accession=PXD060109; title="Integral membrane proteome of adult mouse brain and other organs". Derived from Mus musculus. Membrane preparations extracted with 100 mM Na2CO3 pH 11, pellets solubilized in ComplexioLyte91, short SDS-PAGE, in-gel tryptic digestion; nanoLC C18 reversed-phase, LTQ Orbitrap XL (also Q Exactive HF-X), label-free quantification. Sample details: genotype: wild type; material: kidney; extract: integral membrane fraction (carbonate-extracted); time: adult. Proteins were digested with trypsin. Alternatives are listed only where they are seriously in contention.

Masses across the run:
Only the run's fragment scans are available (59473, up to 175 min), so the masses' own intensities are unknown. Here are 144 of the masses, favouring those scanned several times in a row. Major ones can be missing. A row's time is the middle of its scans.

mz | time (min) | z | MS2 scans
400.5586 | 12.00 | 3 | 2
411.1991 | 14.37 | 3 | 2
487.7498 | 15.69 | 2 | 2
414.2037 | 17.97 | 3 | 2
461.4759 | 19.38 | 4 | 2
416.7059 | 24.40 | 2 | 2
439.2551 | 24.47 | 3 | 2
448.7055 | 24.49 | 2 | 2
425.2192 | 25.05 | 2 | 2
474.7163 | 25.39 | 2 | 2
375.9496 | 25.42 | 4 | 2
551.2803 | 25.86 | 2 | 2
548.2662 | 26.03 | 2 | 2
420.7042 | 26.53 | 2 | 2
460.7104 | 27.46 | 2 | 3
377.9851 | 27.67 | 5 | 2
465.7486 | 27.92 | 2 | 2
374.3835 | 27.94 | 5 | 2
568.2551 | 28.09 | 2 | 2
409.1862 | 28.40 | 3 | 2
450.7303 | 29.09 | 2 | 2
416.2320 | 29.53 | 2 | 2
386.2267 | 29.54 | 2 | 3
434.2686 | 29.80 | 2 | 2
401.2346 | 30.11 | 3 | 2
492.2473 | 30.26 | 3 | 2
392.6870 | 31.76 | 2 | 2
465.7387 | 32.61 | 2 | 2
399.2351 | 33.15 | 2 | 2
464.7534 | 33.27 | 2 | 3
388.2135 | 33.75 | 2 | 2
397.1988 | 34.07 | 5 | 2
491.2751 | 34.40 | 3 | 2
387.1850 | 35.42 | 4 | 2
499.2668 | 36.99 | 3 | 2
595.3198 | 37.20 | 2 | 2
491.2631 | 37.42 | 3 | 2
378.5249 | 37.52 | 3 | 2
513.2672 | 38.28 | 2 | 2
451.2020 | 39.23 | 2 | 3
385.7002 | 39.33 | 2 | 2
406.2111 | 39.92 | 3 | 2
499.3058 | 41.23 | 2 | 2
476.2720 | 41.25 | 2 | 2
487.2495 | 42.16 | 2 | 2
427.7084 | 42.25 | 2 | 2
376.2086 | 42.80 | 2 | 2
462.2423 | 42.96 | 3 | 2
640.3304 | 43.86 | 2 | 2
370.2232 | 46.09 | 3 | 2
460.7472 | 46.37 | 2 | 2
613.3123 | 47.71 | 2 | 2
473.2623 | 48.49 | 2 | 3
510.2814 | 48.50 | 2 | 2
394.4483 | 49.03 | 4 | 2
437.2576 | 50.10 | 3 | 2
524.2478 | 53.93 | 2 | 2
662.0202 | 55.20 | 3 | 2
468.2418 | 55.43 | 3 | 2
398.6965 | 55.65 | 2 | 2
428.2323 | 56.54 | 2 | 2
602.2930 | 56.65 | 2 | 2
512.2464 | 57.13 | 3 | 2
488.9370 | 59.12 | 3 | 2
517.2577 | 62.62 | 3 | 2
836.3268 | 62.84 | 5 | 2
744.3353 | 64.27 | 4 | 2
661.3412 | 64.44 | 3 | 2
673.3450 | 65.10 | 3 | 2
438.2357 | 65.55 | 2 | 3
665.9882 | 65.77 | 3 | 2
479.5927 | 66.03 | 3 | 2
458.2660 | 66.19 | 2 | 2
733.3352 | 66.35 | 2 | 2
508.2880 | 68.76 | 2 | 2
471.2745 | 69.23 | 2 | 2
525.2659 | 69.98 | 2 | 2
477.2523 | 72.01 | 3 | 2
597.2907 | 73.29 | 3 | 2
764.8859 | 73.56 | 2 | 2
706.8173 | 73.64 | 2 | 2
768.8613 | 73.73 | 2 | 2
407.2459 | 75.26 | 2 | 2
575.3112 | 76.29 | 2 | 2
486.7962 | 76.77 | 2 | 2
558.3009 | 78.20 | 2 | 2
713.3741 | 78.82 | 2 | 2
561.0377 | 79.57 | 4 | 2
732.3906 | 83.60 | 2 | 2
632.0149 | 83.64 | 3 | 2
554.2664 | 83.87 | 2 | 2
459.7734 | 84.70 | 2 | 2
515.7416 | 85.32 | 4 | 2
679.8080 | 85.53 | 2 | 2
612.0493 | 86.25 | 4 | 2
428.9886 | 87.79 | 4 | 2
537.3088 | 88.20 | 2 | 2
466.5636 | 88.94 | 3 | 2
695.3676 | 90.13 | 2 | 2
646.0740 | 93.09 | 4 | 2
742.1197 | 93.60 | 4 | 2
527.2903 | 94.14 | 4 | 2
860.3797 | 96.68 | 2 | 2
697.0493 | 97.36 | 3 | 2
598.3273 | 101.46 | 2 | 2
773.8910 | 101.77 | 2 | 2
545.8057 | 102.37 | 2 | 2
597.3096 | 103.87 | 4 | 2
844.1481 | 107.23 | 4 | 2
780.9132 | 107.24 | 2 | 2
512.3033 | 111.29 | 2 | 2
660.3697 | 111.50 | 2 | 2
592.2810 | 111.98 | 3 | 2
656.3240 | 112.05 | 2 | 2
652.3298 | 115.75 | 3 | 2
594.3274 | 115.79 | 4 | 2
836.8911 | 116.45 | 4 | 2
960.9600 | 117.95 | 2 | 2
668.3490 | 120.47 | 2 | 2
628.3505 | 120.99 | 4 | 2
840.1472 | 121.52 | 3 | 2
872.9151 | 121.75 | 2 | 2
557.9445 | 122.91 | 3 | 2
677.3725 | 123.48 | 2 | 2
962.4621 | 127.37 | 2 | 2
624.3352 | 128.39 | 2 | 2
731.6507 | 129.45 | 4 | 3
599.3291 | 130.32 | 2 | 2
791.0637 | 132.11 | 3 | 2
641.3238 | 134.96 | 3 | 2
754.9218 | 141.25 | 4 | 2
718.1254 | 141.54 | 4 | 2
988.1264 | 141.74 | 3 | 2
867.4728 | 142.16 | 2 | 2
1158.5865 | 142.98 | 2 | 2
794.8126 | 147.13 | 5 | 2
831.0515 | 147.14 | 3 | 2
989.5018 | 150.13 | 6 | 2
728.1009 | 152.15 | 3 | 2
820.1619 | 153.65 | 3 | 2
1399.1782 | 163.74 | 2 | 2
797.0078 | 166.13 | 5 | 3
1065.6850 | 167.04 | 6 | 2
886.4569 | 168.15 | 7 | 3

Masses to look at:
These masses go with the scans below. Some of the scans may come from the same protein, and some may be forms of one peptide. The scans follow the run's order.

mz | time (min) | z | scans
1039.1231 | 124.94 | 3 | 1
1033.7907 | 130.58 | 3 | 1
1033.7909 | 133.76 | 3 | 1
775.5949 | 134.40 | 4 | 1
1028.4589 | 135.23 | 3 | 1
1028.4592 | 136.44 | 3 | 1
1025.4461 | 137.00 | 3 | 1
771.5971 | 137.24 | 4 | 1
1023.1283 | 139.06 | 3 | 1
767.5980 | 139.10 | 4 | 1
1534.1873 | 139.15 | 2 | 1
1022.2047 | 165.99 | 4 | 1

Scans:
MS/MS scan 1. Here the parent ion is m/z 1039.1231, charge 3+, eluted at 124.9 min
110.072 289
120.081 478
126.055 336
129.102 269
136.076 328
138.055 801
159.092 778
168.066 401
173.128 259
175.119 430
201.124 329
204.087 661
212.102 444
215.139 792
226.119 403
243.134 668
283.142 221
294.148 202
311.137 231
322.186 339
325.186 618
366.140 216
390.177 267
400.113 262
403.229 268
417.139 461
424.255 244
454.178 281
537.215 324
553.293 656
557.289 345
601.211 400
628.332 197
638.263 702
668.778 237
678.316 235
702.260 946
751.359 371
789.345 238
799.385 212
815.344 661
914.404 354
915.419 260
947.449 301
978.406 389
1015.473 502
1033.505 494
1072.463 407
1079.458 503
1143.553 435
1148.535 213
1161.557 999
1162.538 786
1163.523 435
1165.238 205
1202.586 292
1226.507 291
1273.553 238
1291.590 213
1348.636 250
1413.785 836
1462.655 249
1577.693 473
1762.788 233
Proposed sequence: EILGDRDSFQWDDLAQM[Oxidation]TYLTMC[Carbamidomethyl]M[Dioxidation]K [50%]; EILGDRDSFQWDDLAQM[Oxidation]TYLTM[Dioxidation]C[Carbamidomethyl]MK [40%]
From: Cytochrome P450 4B1 (Cyp4b1, Q64462)
Assigned peaks for the leading candidate: y4 = 601.211, y5 = 702.260, y6 = 815.344, y7 = 978.406, y8 = 1079.458, y9 = 1226.507, b2 = 243.134, b7 = 799.385, b9 = 1033.505, b10 = 1161.557, b12 = 1462.655, b13 = 1577.693, b13^2 = 789.345, y1-18 = 129.102, y10-18^2 = 668.778, b9-18 = 1015.473, b10-18 = 1143.553, a2 = 215.139, WDD internal = 417.139, immonium F = 120.081, immonium Y = 136.076, immonium W = 159.092

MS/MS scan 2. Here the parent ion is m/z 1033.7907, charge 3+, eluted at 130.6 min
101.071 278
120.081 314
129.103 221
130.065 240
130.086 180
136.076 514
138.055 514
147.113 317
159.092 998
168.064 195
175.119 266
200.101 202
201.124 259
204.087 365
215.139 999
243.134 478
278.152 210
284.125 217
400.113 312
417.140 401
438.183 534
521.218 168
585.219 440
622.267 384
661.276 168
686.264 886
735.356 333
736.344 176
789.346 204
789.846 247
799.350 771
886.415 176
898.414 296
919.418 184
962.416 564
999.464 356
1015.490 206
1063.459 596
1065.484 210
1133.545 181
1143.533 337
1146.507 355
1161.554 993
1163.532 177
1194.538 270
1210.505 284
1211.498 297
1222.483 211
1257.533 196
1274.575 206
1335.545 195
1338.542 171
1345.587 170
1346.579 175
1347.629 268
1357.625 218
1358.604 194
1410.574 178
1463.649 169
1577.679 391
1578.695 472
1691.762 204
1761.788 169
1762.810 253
Proposed sequence: EILGDRDSFQWDDLAQM[Oxidation]TYLTM[Oxidation]C[Carbamidomethyl]MK [99%]
From: Cytochrome P450 4B1 (Cyp4b1, Q64462)
Assigned peaks: y1 = 147.113, y2 = 278.152, y3 = 438.183, y4 = 585.219, y5 = 686.264, y6 = 799.350, y7 = 962.416, y8 = 1063.459, y9 = 1210.505, y10 = 1338.542, b2 = 243.134, b8 = 886.415, b10 = 1161.554, b11 = 1347.629, b13 = 1577.679, b13^2 = 789.346, b15 = 1761.788, y1-18 = 129.103, y1-17 = 130.086, y4-64 = 521.218, y5-64 = 622.267, y6-64 = 735.356, y7-64 = 898.414, y8-64 = 999.464, y10-17^2 = 661.276, y11-64 = 1345.587, y21-17^2 = 1335.545, b9-18 = 1015.490, b10-18 = 1143.533, a2 = 215.139, AQ internal = 200.101, WDD internal = 417.140, immonium Q = 101.071, immonium F = 120.081, immonium Y = 136.076, immonium W = 159.092, b13^2 M+1 = 789.846, y9 M+1 = 1211.498, y11-64 M+1 = 1346.579, b13 M+1 = 1578.695

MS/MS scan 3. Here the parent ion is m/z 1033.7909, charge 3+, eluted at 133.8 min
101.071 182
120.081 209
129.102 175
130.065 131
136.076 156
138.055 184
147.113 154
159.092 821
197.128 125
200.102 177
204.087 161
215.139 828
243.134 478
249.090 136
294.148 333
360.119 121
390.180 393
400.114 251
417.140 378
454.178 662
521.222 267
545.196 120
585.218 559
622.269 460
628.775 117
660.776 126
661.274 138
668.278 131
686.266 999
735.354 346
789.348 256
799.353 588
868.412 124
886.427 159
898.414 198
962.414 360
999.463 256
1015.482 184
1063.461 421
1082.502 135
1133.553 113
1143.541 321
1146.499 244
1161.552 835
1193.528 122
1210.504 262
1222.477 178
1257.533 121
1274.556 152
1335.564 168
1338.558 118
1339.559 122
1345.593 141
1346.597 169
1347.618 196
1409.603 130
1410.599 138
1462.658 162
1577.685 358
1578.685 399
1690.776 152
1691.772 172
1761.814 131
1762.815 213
The same precursor as scan 2, but 3 min later. A modification may sit on another residue here, which would move the fragments between the two sites. Recurring here: scan 2's y1, y4, y5, y6, y7, y8, y9 and y10.
Proposed sequence: EILGDRDSFQWDDLAQM[Oxidation]TYLTMC[Carbamidomethyl]M[Oxidation]K [99%]
From: Cytochrome P450 4B1 (Cyp4b1, Q64462)
Assigned peaks: y1 = 147.113, y2 = 294.148, y3 = 454.178, y4 = 585.218, y5 = 686.266, y6 = 799.353, y7 = 962.414, y8 = 1063.461, y9 = 1210.504, y10 = 1338.558, y11 = 1409.603, b2 = 243.134, b8 = 886.427, b10 = 1161.552, b12 = 1462.658, b13 = 1577.685, b13^2 = 789.348, b14 = 1690.776, b15 = 1761.814, y1-18 = 129.102, y3-64 = 390.180, y4-64 = 521.222, y5-64 = 622.269, y6-64 = 735.354, y7-64 = 898.414, y8-64 = 999.463, y9-64 = 1146.499, y10-64 = 1274.556, y10-18^2 = 660.776, y10-17^2 = 661.274, y11-64 = 1345.593, y21-17^2 = 1335.564, b8-18 = 868.412, b9-18 = 1015.482, b10-18 = 1143.541, a2 = 215.139, a10 = 1133.553, AQ internal = 200.102, M[Oxidation]T internal = 249.090, WDD internal = 417.140, QWDD internal = 545.196, immonium Q = 101.071, immonium F = 120.081, immonium Y = 136.076, immonium W = 159.092, y10 M+1 = 1339.559, y11-64 M+1 = 1346.597, y11 M+1 = 1410.599, b13 M+1 = 1578.685, b14 M+1 = 1691.772, b15 M+1 = 1762.815

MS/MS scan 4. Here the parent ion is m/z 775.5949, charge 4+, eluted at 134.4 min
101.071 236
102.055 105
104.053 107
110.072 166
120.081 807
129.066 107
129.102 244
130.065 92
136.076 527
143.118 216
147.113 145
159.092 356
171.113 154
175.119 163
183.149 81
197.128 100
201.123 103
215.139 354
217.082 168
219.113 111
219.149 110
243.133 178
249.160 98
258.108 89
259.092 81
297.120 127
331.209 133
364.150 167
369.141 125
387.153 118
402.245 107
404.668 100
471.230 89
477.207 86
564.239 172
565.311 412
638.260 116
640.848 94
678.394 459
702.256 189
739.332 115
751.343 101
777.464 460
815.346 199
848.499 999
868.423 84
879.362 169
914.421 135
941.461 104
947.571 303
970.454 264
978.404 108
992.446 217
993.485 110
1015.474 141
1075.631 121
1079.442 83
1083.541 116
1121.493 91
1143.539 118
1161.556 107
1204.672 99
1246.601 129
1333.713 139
The same neutral mass as scan 2, at another charge, but 4 min later. A modification may sit on another residue here, which would move the fragments between the two sites. Recurring here: scan 2's b2, b10 and y1.
Proposed sequence: EILGDRDSFQWDDLAQMTYLTM[Oxidation]C[Carbamidomethyl]M[Oxidation]K [90%]
From: Cytochrome P450 4B1 (Cyp4b1, Q64462)
Assigned peaks: y1 = 147.113, y5 = 702.256, y6 = 815.346, y7 = 978.404, y8 = 1079.442, b2 = 243.133, b10 = 1161.556, y1-18 = 129.102, y5-64 = 638.260, y6-64 = 751.343, b8-18 = 868.423, b9-18 = 1015.474, b10-18 = 1143.539, a1 = 102.055, a2 = 215.139, immonium Q = 101.071, immonium M = 104.053, immonium F = 120.081, immonium Y = 136.076, immonium W = 159.092

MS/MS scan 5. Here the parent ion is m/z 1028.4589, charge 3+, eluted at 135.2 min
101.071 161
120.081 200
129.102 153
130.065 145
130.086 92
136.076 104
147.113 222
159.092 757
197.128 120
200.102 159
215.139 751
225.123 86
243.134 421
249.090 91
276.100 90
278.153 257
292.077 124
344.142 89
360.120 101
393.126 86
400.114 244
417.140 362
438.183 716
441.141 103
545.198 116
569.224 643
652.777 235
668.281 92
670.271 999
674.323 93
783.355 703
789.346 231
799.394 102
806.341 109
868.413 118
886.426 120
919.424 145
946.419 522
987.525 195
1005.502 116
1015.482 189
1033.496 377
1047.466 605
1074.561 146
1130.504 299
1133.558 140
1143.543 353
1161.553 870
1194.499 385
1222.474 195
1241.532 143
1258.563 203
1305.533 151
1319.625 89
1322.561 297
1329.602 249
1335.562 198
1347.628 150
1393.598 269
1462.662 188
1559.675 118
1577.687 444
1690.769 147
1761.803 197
Against scan 2, the neutral mass is about 16.00 Da lighter. The peaks in common include scan 2's b10, b11, b13, b13^2, b15, y1, y2 and y3. Moved by the same mass: that scan's y4 to 569.224, y5 to 670.271, y6 to 783.355, y7 to 946.419, y8 to 1047.466.
Proposed sequence: EILGDRDSFQWDDLAQM[Oxidation]TYLTMC[Carbamidomethyl]MK [99%]
From: Cytochrome P450 4B1 (Cyp4b1, Q64462)
Assigned peaks: y1 = 147.113, y2 = 278.153, y3 = 438.183, y4 = 569.224, y5 = 670.271, y6 = 783.355, y7 = 946.419, y8 = 1047.466, y9 = 1194.499, y10 = 1322.561, y11 = 1393.598, b2 = 243.134, b7 = 799.394, b8 = 886.426, b9 = 1033.496, b10 = 1161.553, b11 = 1347.628, b11^2 = 674.323, b12 = 1462.662, b13 = 1577.687, b13^2 = 789.346, b14 = 1690.769, b15 = 1761.803, y1-18 = 129.102, y1-17 = 130.086, y9-64 = 1130.504, y10-64 = 1258.563, y10-17 = 1305.533, y10-18^2 = 652.777, y11-64 = 1329.602, b2-18 = 225.123, b8-18 = 868.413, b9-18 = 1015.482, b10-18 = 1143.543, b13-18 = 1559.675, a2 = 215.139, a9 = 1005.502, a10 = 1133.558, AQ internal = 200.102, M[Oxidation]T internal = 249.090, QM[Oxidation] internal = 276.100, MC[Carbamidomethyl] internal = 292.077, DDL internal = 344.142, TMC[Carbamidomethyl] internal = 393.126, WDD internal = 417.140, QWDD internal = 545.198, immonium Q = 101.071, immonium F = 120.081, immonium Y = 136.076, immonium W = 159.092

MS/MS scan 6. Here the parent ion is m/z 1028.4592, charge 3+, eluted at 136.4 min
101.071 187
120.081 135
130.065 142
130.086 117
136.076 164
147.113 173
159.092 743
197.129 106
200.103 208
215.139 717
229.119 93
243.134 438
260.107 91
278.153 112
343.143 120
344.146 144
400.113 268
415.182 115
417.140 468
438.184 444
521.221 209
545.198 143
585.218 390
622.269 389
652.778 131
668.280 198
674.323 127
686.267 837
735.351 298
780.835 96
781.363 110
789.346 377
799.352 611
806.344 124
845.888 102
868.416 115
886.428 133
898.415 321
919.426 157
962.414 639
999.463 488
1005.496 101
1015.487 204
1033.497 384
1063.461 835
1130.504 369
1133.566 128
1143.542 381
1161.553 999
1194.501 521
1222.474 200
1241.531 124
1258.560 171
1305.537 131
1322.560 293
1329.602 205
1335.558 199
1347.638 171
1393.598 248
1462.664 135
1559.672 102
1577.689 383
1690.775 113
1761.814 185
Same precursor as scan 5. A modification may sit on another residue here, which would move the fragments between the two sites. Shared peaks include scan 5's b14, b15, y1, y2, y3, y9, y10 and y11.
Proposed sequence: EILGDRDSFQWDDLAQMTYLTM[Oxidation]C[Carbamidomethyl]MK [99%]
From: Cytochrome P450 4B1 (Cyp4b1, Q64462)
Assigned peaks: y1 = 147.113, y2 = 278.153, y3 = 438.184, y4 = 585.218, y5 = 686.267, y6 = 799.352, y7 = 962.414, y8 = 1063.461, y9 = 1194.501, y10 = 1322.560, y11 = 1393.598, b2 = 243.134, b8 = 886.428, b9 = 1033.497, b10 = 1161.553, b11 = 1347.638, b11^2 = 674.323, b12 = 1462.664, b13 = 1577.689, b13^2 = 789.346, b14 = 1690.775, b14^2 = 845.888, b15 = 1761.814, y1-17 = 130.086, y4-64 = 521.221, y5-64 = 622.269, y6-64 = 735.351, y7-64 = 898.415, y8-64 = 999.463, y9-64 = 1130.504, y10-64 = 1258.560, y10-17 = 1305.537, y10-18^2 = 652.778, y11-64 = 1329.602, b8-18 = 868.416, b9-18 = 1015.487, b10-18 = 1143.542, b13-18 = 1559.672, b13-17^2 = 780.835, a2 = 215.139, a9 = 1005.496, a10 = 1133.566, AQ internal = 200.103, DL internal = 229.119, QM internal = 260.107, DDL internal = 344.146, DDLA internal = 415.182, WDD internal = 417.140, QWDD internal = 545.198, immonium Q = 101.071, immonium F = 120.081, immonium Y = 136.076, immonium W = 159.092

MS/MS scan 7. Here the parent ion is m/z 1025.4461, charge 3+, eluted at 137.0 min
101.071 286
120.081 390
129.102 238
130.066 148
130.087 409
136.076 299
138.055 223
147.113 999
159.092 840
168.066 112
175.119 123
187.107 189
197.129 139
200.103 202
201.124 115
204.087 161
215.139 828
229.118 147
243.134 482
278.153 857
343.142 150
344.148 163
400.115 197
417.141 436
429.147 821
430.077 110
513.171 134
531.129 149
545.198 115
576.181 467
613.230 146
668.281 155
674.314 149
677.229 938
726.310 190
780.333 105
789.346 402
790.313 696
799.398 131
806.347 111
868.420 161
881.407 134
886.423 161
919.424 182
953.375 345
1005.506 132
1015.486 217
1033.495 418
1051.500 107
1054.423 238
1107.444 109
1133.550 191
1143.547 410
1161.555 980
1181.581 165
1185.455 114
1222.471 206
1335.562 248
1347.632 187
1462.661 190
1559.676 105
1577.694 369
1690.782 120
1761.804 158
Relative to scan 5, this peptide measures about 9.04 Da lighter. The peaks in common include that scan's b11^2, b12, b13, b13^2, b14, b15, y1 and y2. Shifted by that mass: that scan's y3 to 429.147, y9 to 1185.455.
Proposed sequence: EILGDRDSFQWDDLAQMTYLTM[Oxidation]C[Trioxidation]MK [90%]
From: Cytochrome P450 4B1 (Cyp4b1, Q64462)
Assigned peaks: y1 = 147.113, y2 = 278.153, y3 = 429.147, y4 = 576.181, y5 = 677.229, y6 = 790.313, y7 = 953.375, y8 = 1054.423, y9 = 1185.455, b2 = 243.134, b7 = 799.398, b8 = 886.423, b9 = 1033.495, b10 = 1161.555, b11 = 1347.632, b11^2 = 674.314, b12 = 1462.661, b13 = 1577.694, b13^2 = 789.346, b14 = 1690.782, b15 = 1761.804, b15^2 = 881.407, y1-18 = 129.102, y1-17 = 130.087, y5-64 = 613.230, b8-18 = 868.420, b9-18 = 1015.486, b10-18 = 1143.547, b13-18 = 1559.676, a2 = 215.139, a9 = 1005.506, a10 = 1133.550, AQ internal = 200.103, DL-28 internal = 201.124, DL internal = 229.118, WDD internal = 417.141, M[Oxidation]C[Trioxidation]M internal = 430.077, LTM[Oxidation]C[Trioxidation] internal = 513.171, QWDD internal = 545.198, immonium Q = 101.071, immonium F = 120.081, immonium Y = 136.076, immonium W = 159.092

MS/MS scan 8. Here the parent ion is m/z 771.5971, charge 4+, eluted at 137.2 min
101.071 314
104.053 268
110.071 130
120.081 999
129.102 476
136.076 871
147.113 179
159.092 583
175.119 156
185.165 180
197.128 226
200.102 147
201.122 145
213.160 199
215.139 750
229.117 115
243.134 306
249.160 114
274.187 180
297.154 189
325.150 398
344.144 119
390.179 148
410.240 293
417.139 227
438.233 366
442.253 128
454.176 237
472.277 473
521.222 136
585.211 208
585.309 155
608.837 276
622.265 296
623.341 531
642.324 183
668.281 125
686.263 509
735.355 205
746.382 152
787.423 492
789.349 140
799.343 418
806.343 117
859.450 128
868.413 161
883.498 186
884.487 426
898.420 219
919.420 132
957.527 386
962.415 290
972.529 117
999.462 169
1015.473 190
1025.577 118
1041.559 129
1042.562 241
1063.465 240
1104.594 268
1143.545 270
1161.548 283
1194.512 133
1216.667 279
Same neutral mass as scan 6, in a different charge state. A modification may sit on another residue here, which would move the fragments between the two sites. The peaks in common include scan 6's b13^2, y1, y4, y5, y6, y7, y8 and y9.
Proposed sequence: EILGDRDSFQWDDLAQMTYLTMC[Carbamidomethyl]M[Oxidation]K [85%]
From: Cytochrome P450 4B1 (Cyp4b1, Q64462)
Assigned peaks: y1 = 147.113, y3 = 454.176, y4 = 585.211, y5 = 686.263, y6 = 799.343, y7 = 962.415, y8 = 1063.465, y9 = 1194.512, b2 = 243.134, b10 = 1161.548, b13^2 = 789.349, y1-18 = 129.102, y3-64 = 390.179, y4-64 = 521.222, y5-64 = 622.265, y6-64 = 735.355, y7-64 = 898.420, y8-64 = 999.462, b8-18 = 868.413, b9-18 = 1015.473, b10-18 = 1143.545, a2 = 215.139, AQ internal = 200.102, DL-28 internal = 201.122, DL internal = 229.117, DDL internal = 344.144, WDD internal = 417.139, immonium Q = 101.071, immonium M = 104.053, immonium F = 120.081, immonium Y = 136.076, immonium W = 159.092

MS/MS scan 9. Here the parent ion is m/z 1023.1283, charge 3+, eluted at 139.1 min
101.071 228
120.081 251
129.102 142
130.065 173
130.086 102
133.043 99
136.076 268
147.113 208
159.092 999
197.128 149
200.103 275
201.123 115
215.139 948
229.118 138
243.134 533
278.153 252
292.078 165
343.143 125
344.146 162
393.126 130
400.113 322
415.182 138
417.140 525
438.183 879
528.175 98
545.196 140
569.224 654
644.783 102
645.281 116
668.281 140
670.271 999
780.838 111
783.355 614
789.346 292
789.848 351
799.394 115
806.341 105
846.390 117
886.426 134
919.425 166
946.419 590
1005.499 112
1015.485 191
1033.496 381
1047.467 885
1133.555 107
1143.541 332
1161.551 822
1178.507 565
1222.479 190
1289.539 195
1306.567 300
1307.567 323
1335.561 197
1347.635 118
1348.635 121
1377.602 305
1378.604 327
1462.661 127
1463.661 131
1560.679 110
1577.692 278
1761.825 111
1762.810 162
Relative to scan 5, this peptide measures about 15.99 Da lighter. Recurring here: that scan's y1, y2, y3, y4, y5, y6, y7 and y8. Moved by the same mass: scan 5's y9 to 1178.507, y10 to 1306.567, y11 to 1377.602.
Proposed sequence: EILGDRDSFQWDDLAQMTYLTMC[Carbamidomethyl]MK [99%]
From: Cytochrome P450 4B1 (Cyp4b1, Q64462)
Assigned peaks: y1 = 147.113, y2 = 278.153, y3 = 438.183, y4 = 569.224, y5 = 670.271, y6 = 783.355, y7 = 946.419, y8 = 1047.467, y9 = 1178.507, y10 = 1306.567, y11 = 1377.602, b2 = 243.134, b7 = 799.394, b8 = 886.426, b9 = 1033.496, b10 = 1161.551, b11 = 1347.635, b12 = 1462.661, b13 = 1577.692, b13^2 = 789.346, y1-18 = 129.102, y1-17 = 130.086, y10-17 = 1289.539, y10-18^2 = 644.783, b9-18 = 1015.485, b10-18 = 1143.541, b13-17^2 = 780.838, a2 = 215.139, a9 = 1005.499, a10 = 1133.555, AQ internal = 200.103, DL-28 internal = 201.123, DL internal = 229.118, MC[Carbamidomethyl] internal = 292.078, DDL internal = 344.146, TMC[Carbamidomethyl] internal = 393.126, DDLA internal = 415.182, WDD internal = 417.140, QWDD internal = 545.196, immonium Q = 101.071, immonium F = 120.081, immonium C(cam) = 133.043, immonium Y = 136.076, immonium W = 159.092, y10-18^2 M+1 = 645.281, b13^2 M+1 = 789.848, y10 M+1 = 1307.567, b11 M+1 = 1348.635, y11 M+1 = 1378.604, b12 M+1 = 1463.661

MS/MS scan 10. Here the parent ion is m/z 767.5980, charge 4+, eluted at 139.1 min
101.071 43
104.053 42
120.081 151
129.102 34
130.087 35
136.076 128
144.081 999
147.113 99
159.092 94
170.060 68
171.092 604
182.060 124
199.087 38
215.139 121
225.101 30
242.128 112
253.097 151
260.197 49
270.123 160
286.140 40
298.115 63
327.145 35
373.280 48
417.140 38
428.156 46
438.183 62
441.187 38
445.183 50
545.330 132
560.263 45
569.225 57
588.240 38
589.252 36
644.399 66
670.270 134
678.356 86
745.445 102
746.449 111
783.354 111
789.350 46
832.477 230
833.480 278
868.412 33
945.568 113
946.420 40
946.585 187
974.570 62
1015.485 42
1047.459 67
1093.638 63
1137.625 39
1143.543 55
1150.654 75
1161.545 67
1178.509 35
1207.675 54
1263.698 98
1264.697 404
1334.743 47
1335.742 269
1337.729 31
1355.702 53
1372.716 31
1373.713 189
The same neutral mass as scan 9, at another charge and at about the same time. The peaks in common include that scan's y1, y3, y4, y5, y6, y7, y8 and y9.
Proposed sequence: EILGDRDSFQWDDLAQMTYLTMC[Carbamidomethyl]MK [90%]
From: Cytochrome P450 4B1 (Cyp4b1, Q64462)
Assigned peaks: y1 = 147.113, y3 = 438.183, y4 = 569.225, y5 = 670.270, y6 = 783.354, y7 = 946.420, y8 = 1047.459, y9 = 1178.509, b10 = 1161.545, b13^2 = 789.350, y1-18 = 129.102, y1-17 = 130.087, b8-18 = 868.412, b9-18 = 1015.485, b10-18 = 1143.543, a2 = 215.139, LGD internal = 286.140, WDD internal = 417.140, immonium Q = 101.071, immonium M = 104.053, immonium F = 120.081, immonium Y = 136.076, immonium W = 159.092

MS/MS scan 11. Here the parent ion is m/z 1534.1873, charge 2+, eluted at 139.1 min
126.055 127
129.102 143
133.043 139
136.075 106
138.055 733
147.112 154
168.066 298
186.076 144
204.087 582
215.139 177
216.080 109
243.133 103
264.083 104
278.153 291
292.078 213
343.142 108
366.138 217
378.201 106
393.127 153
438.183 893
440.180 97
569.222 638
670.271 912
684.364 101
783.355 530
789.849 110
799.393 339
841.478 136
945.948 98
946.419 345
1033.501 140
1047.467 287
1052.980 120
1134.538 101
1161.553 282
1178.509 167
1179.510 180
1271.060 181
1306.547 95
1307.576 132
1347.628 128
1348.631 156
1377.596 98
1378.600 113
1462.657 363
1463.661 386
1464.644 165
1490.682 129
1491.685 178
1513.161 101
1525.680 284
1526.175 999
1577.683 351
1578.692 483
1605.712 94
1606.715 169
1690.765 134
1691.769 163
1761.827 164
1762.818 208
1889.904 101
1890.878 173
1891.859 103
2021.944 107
Same neutral mass as scan 10, in a different charge state and at about the same time. Shared peaks include scan 10's y1, y3, y4, y5, y6, y7, y8 and y9.
Proposed sequence: EILGDRDSFQWDDLAQMTYLTMC[Carbamidomethyl]MK [98%]
From: Cytochrome P450 4B1 (Cyp4b1, Q64462)
Assigned peaks: y1 = 147.112, y2 = 278.153, y3 = 438.183, y4 = 569.222, y5 = 670.271, y6 = 783.355, y7 = 946.419, y8 = 1047.467, y9 = 1178.509, y11 = 1377.596, y12 = 1490.682, y13 = 1605.712, b2 = 243.133, b6 = 684.364, b7 = 799.393, b9 = 1033.501, b10 = 1161.553, b11 = 1347.628, b12 = 1462.657, b13 = 1577.683, b14 = 1690.765, y1-18 = 129.102, a2 = 215.139, p-17^2 = 1525.680, MC[Carbamidomethyl]-28 internal = 264.083, MC[Carbamidomethyl] internal = 292.078, TYL internal = 378.201, TMC[Carbamidomethyl] internal = 393.127, immonium C(cam) = 133.043, immonium Y = 136.075, y9 M+1 = 1179.510, b11 M+1 = 1348.631, y11 M+1 = 1378.600, b12 M+1 = 1463.661, y12 M+1 = 1491.685, p-17^2 M+1 = 1526.175, b13 M+1 = 1578.692, y13 M+1 = 1606.715, b14 M+1 = 1691.769

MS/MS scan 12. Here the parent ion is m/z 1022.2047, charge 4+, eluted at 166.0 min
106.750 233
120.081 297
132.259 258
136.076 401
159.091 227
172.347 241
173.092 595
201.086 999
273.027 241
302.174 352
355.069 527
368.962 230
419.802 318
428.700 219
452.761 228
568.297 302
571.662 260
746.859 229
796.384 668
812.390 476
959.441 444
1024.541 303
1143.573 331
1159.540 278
Proposed sequence: AEVDTFMFEGHDTTTSGISWFLYC[Carbamidomethyl]M[Oxidation]ALYPMHQQR [30%]; AEVDTFM[Oxidation]FEGHDTTTSGISWFLYC[Carbamidomethyl]MALYPMHQQR [25%]
From: Cytochrome P450 4B1 (Cyp4b1, Q64462), if the peptide is right
Assigned peaks for the leading candidate: y4 = 568.297, y6 = 796.384, y7 = 959.441, y9 = 1143.573, b2 = 201.086, a2 = 173.092, immonium F = 120.081, immonium Y = 136.076, immonium W = 159.091

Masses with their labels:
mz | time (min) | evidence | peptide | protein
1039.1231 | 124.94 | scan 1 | EILGDRDSFQWDDLAQM[Oxidation]TYLTMC[Carbamidomethyl]M[Dioxidation]K (site uncertain) | Cyp4b1
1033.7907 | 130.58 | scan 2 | EILGDRDSFQWDDLAQM[Oxidation]TYLTM[Oxidation]C[Carbamidomethyl]MK | Cyp4b1
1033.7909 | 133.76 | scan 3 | EILGDRDSFQWDDLAQM[Oxidation]TYLTMC[Carbamidomethyl]M[Oxidation]K | Cyp4b1
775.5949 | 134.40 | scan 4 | EILGDRDSFQWDDLAQMTYLTM[Oxidation]C[Carbamidomethyl]M[Oxidation]K | Cyp4b1
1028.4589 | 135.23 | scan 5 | EILGDRDSFQWDDLAQM[Oxidation]TYLTMC[Carbamidomethyl]MK | Cyp4b1
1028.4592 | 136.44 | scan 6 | EILGDRDSFQWDDLAQMTYLTM[Oxidation]C[Carbamidomethyl]MK | Cyp4b1
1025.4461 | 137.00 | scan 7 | EILGDRDSFQWDDLAQMTYLTM[Oxidation]C[Trioxidation]MK | Cyp4b1
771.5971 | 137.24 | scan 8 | EILGDRDSFQWDDLAQMTYLTMC[Carbamidomethyl]M[Oxidation]K | Cyp4b1
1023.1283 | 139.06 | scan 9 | EILGDRDSFQWDDLAQMTYLTMC[Carbamidomethyl]MK | Cyp4b1
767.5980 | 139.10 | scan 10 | EILGDRDSFQWDDLAQMTYLTMC[Carbamidomethyl]MK | Cyp4b1
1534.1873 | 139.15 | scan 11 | EILGDRDSFQWDDLAQMTYLTMC[Carbamidomethyl]MK | Cyp4b1
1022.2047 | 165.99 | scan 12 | AEVDTFMFEGHDTTTSGISWFLYC[Carbamidomethyl]M[Oxidation]ALYPMHQQR (only a guess) | Cyp4b1, if the peptide is right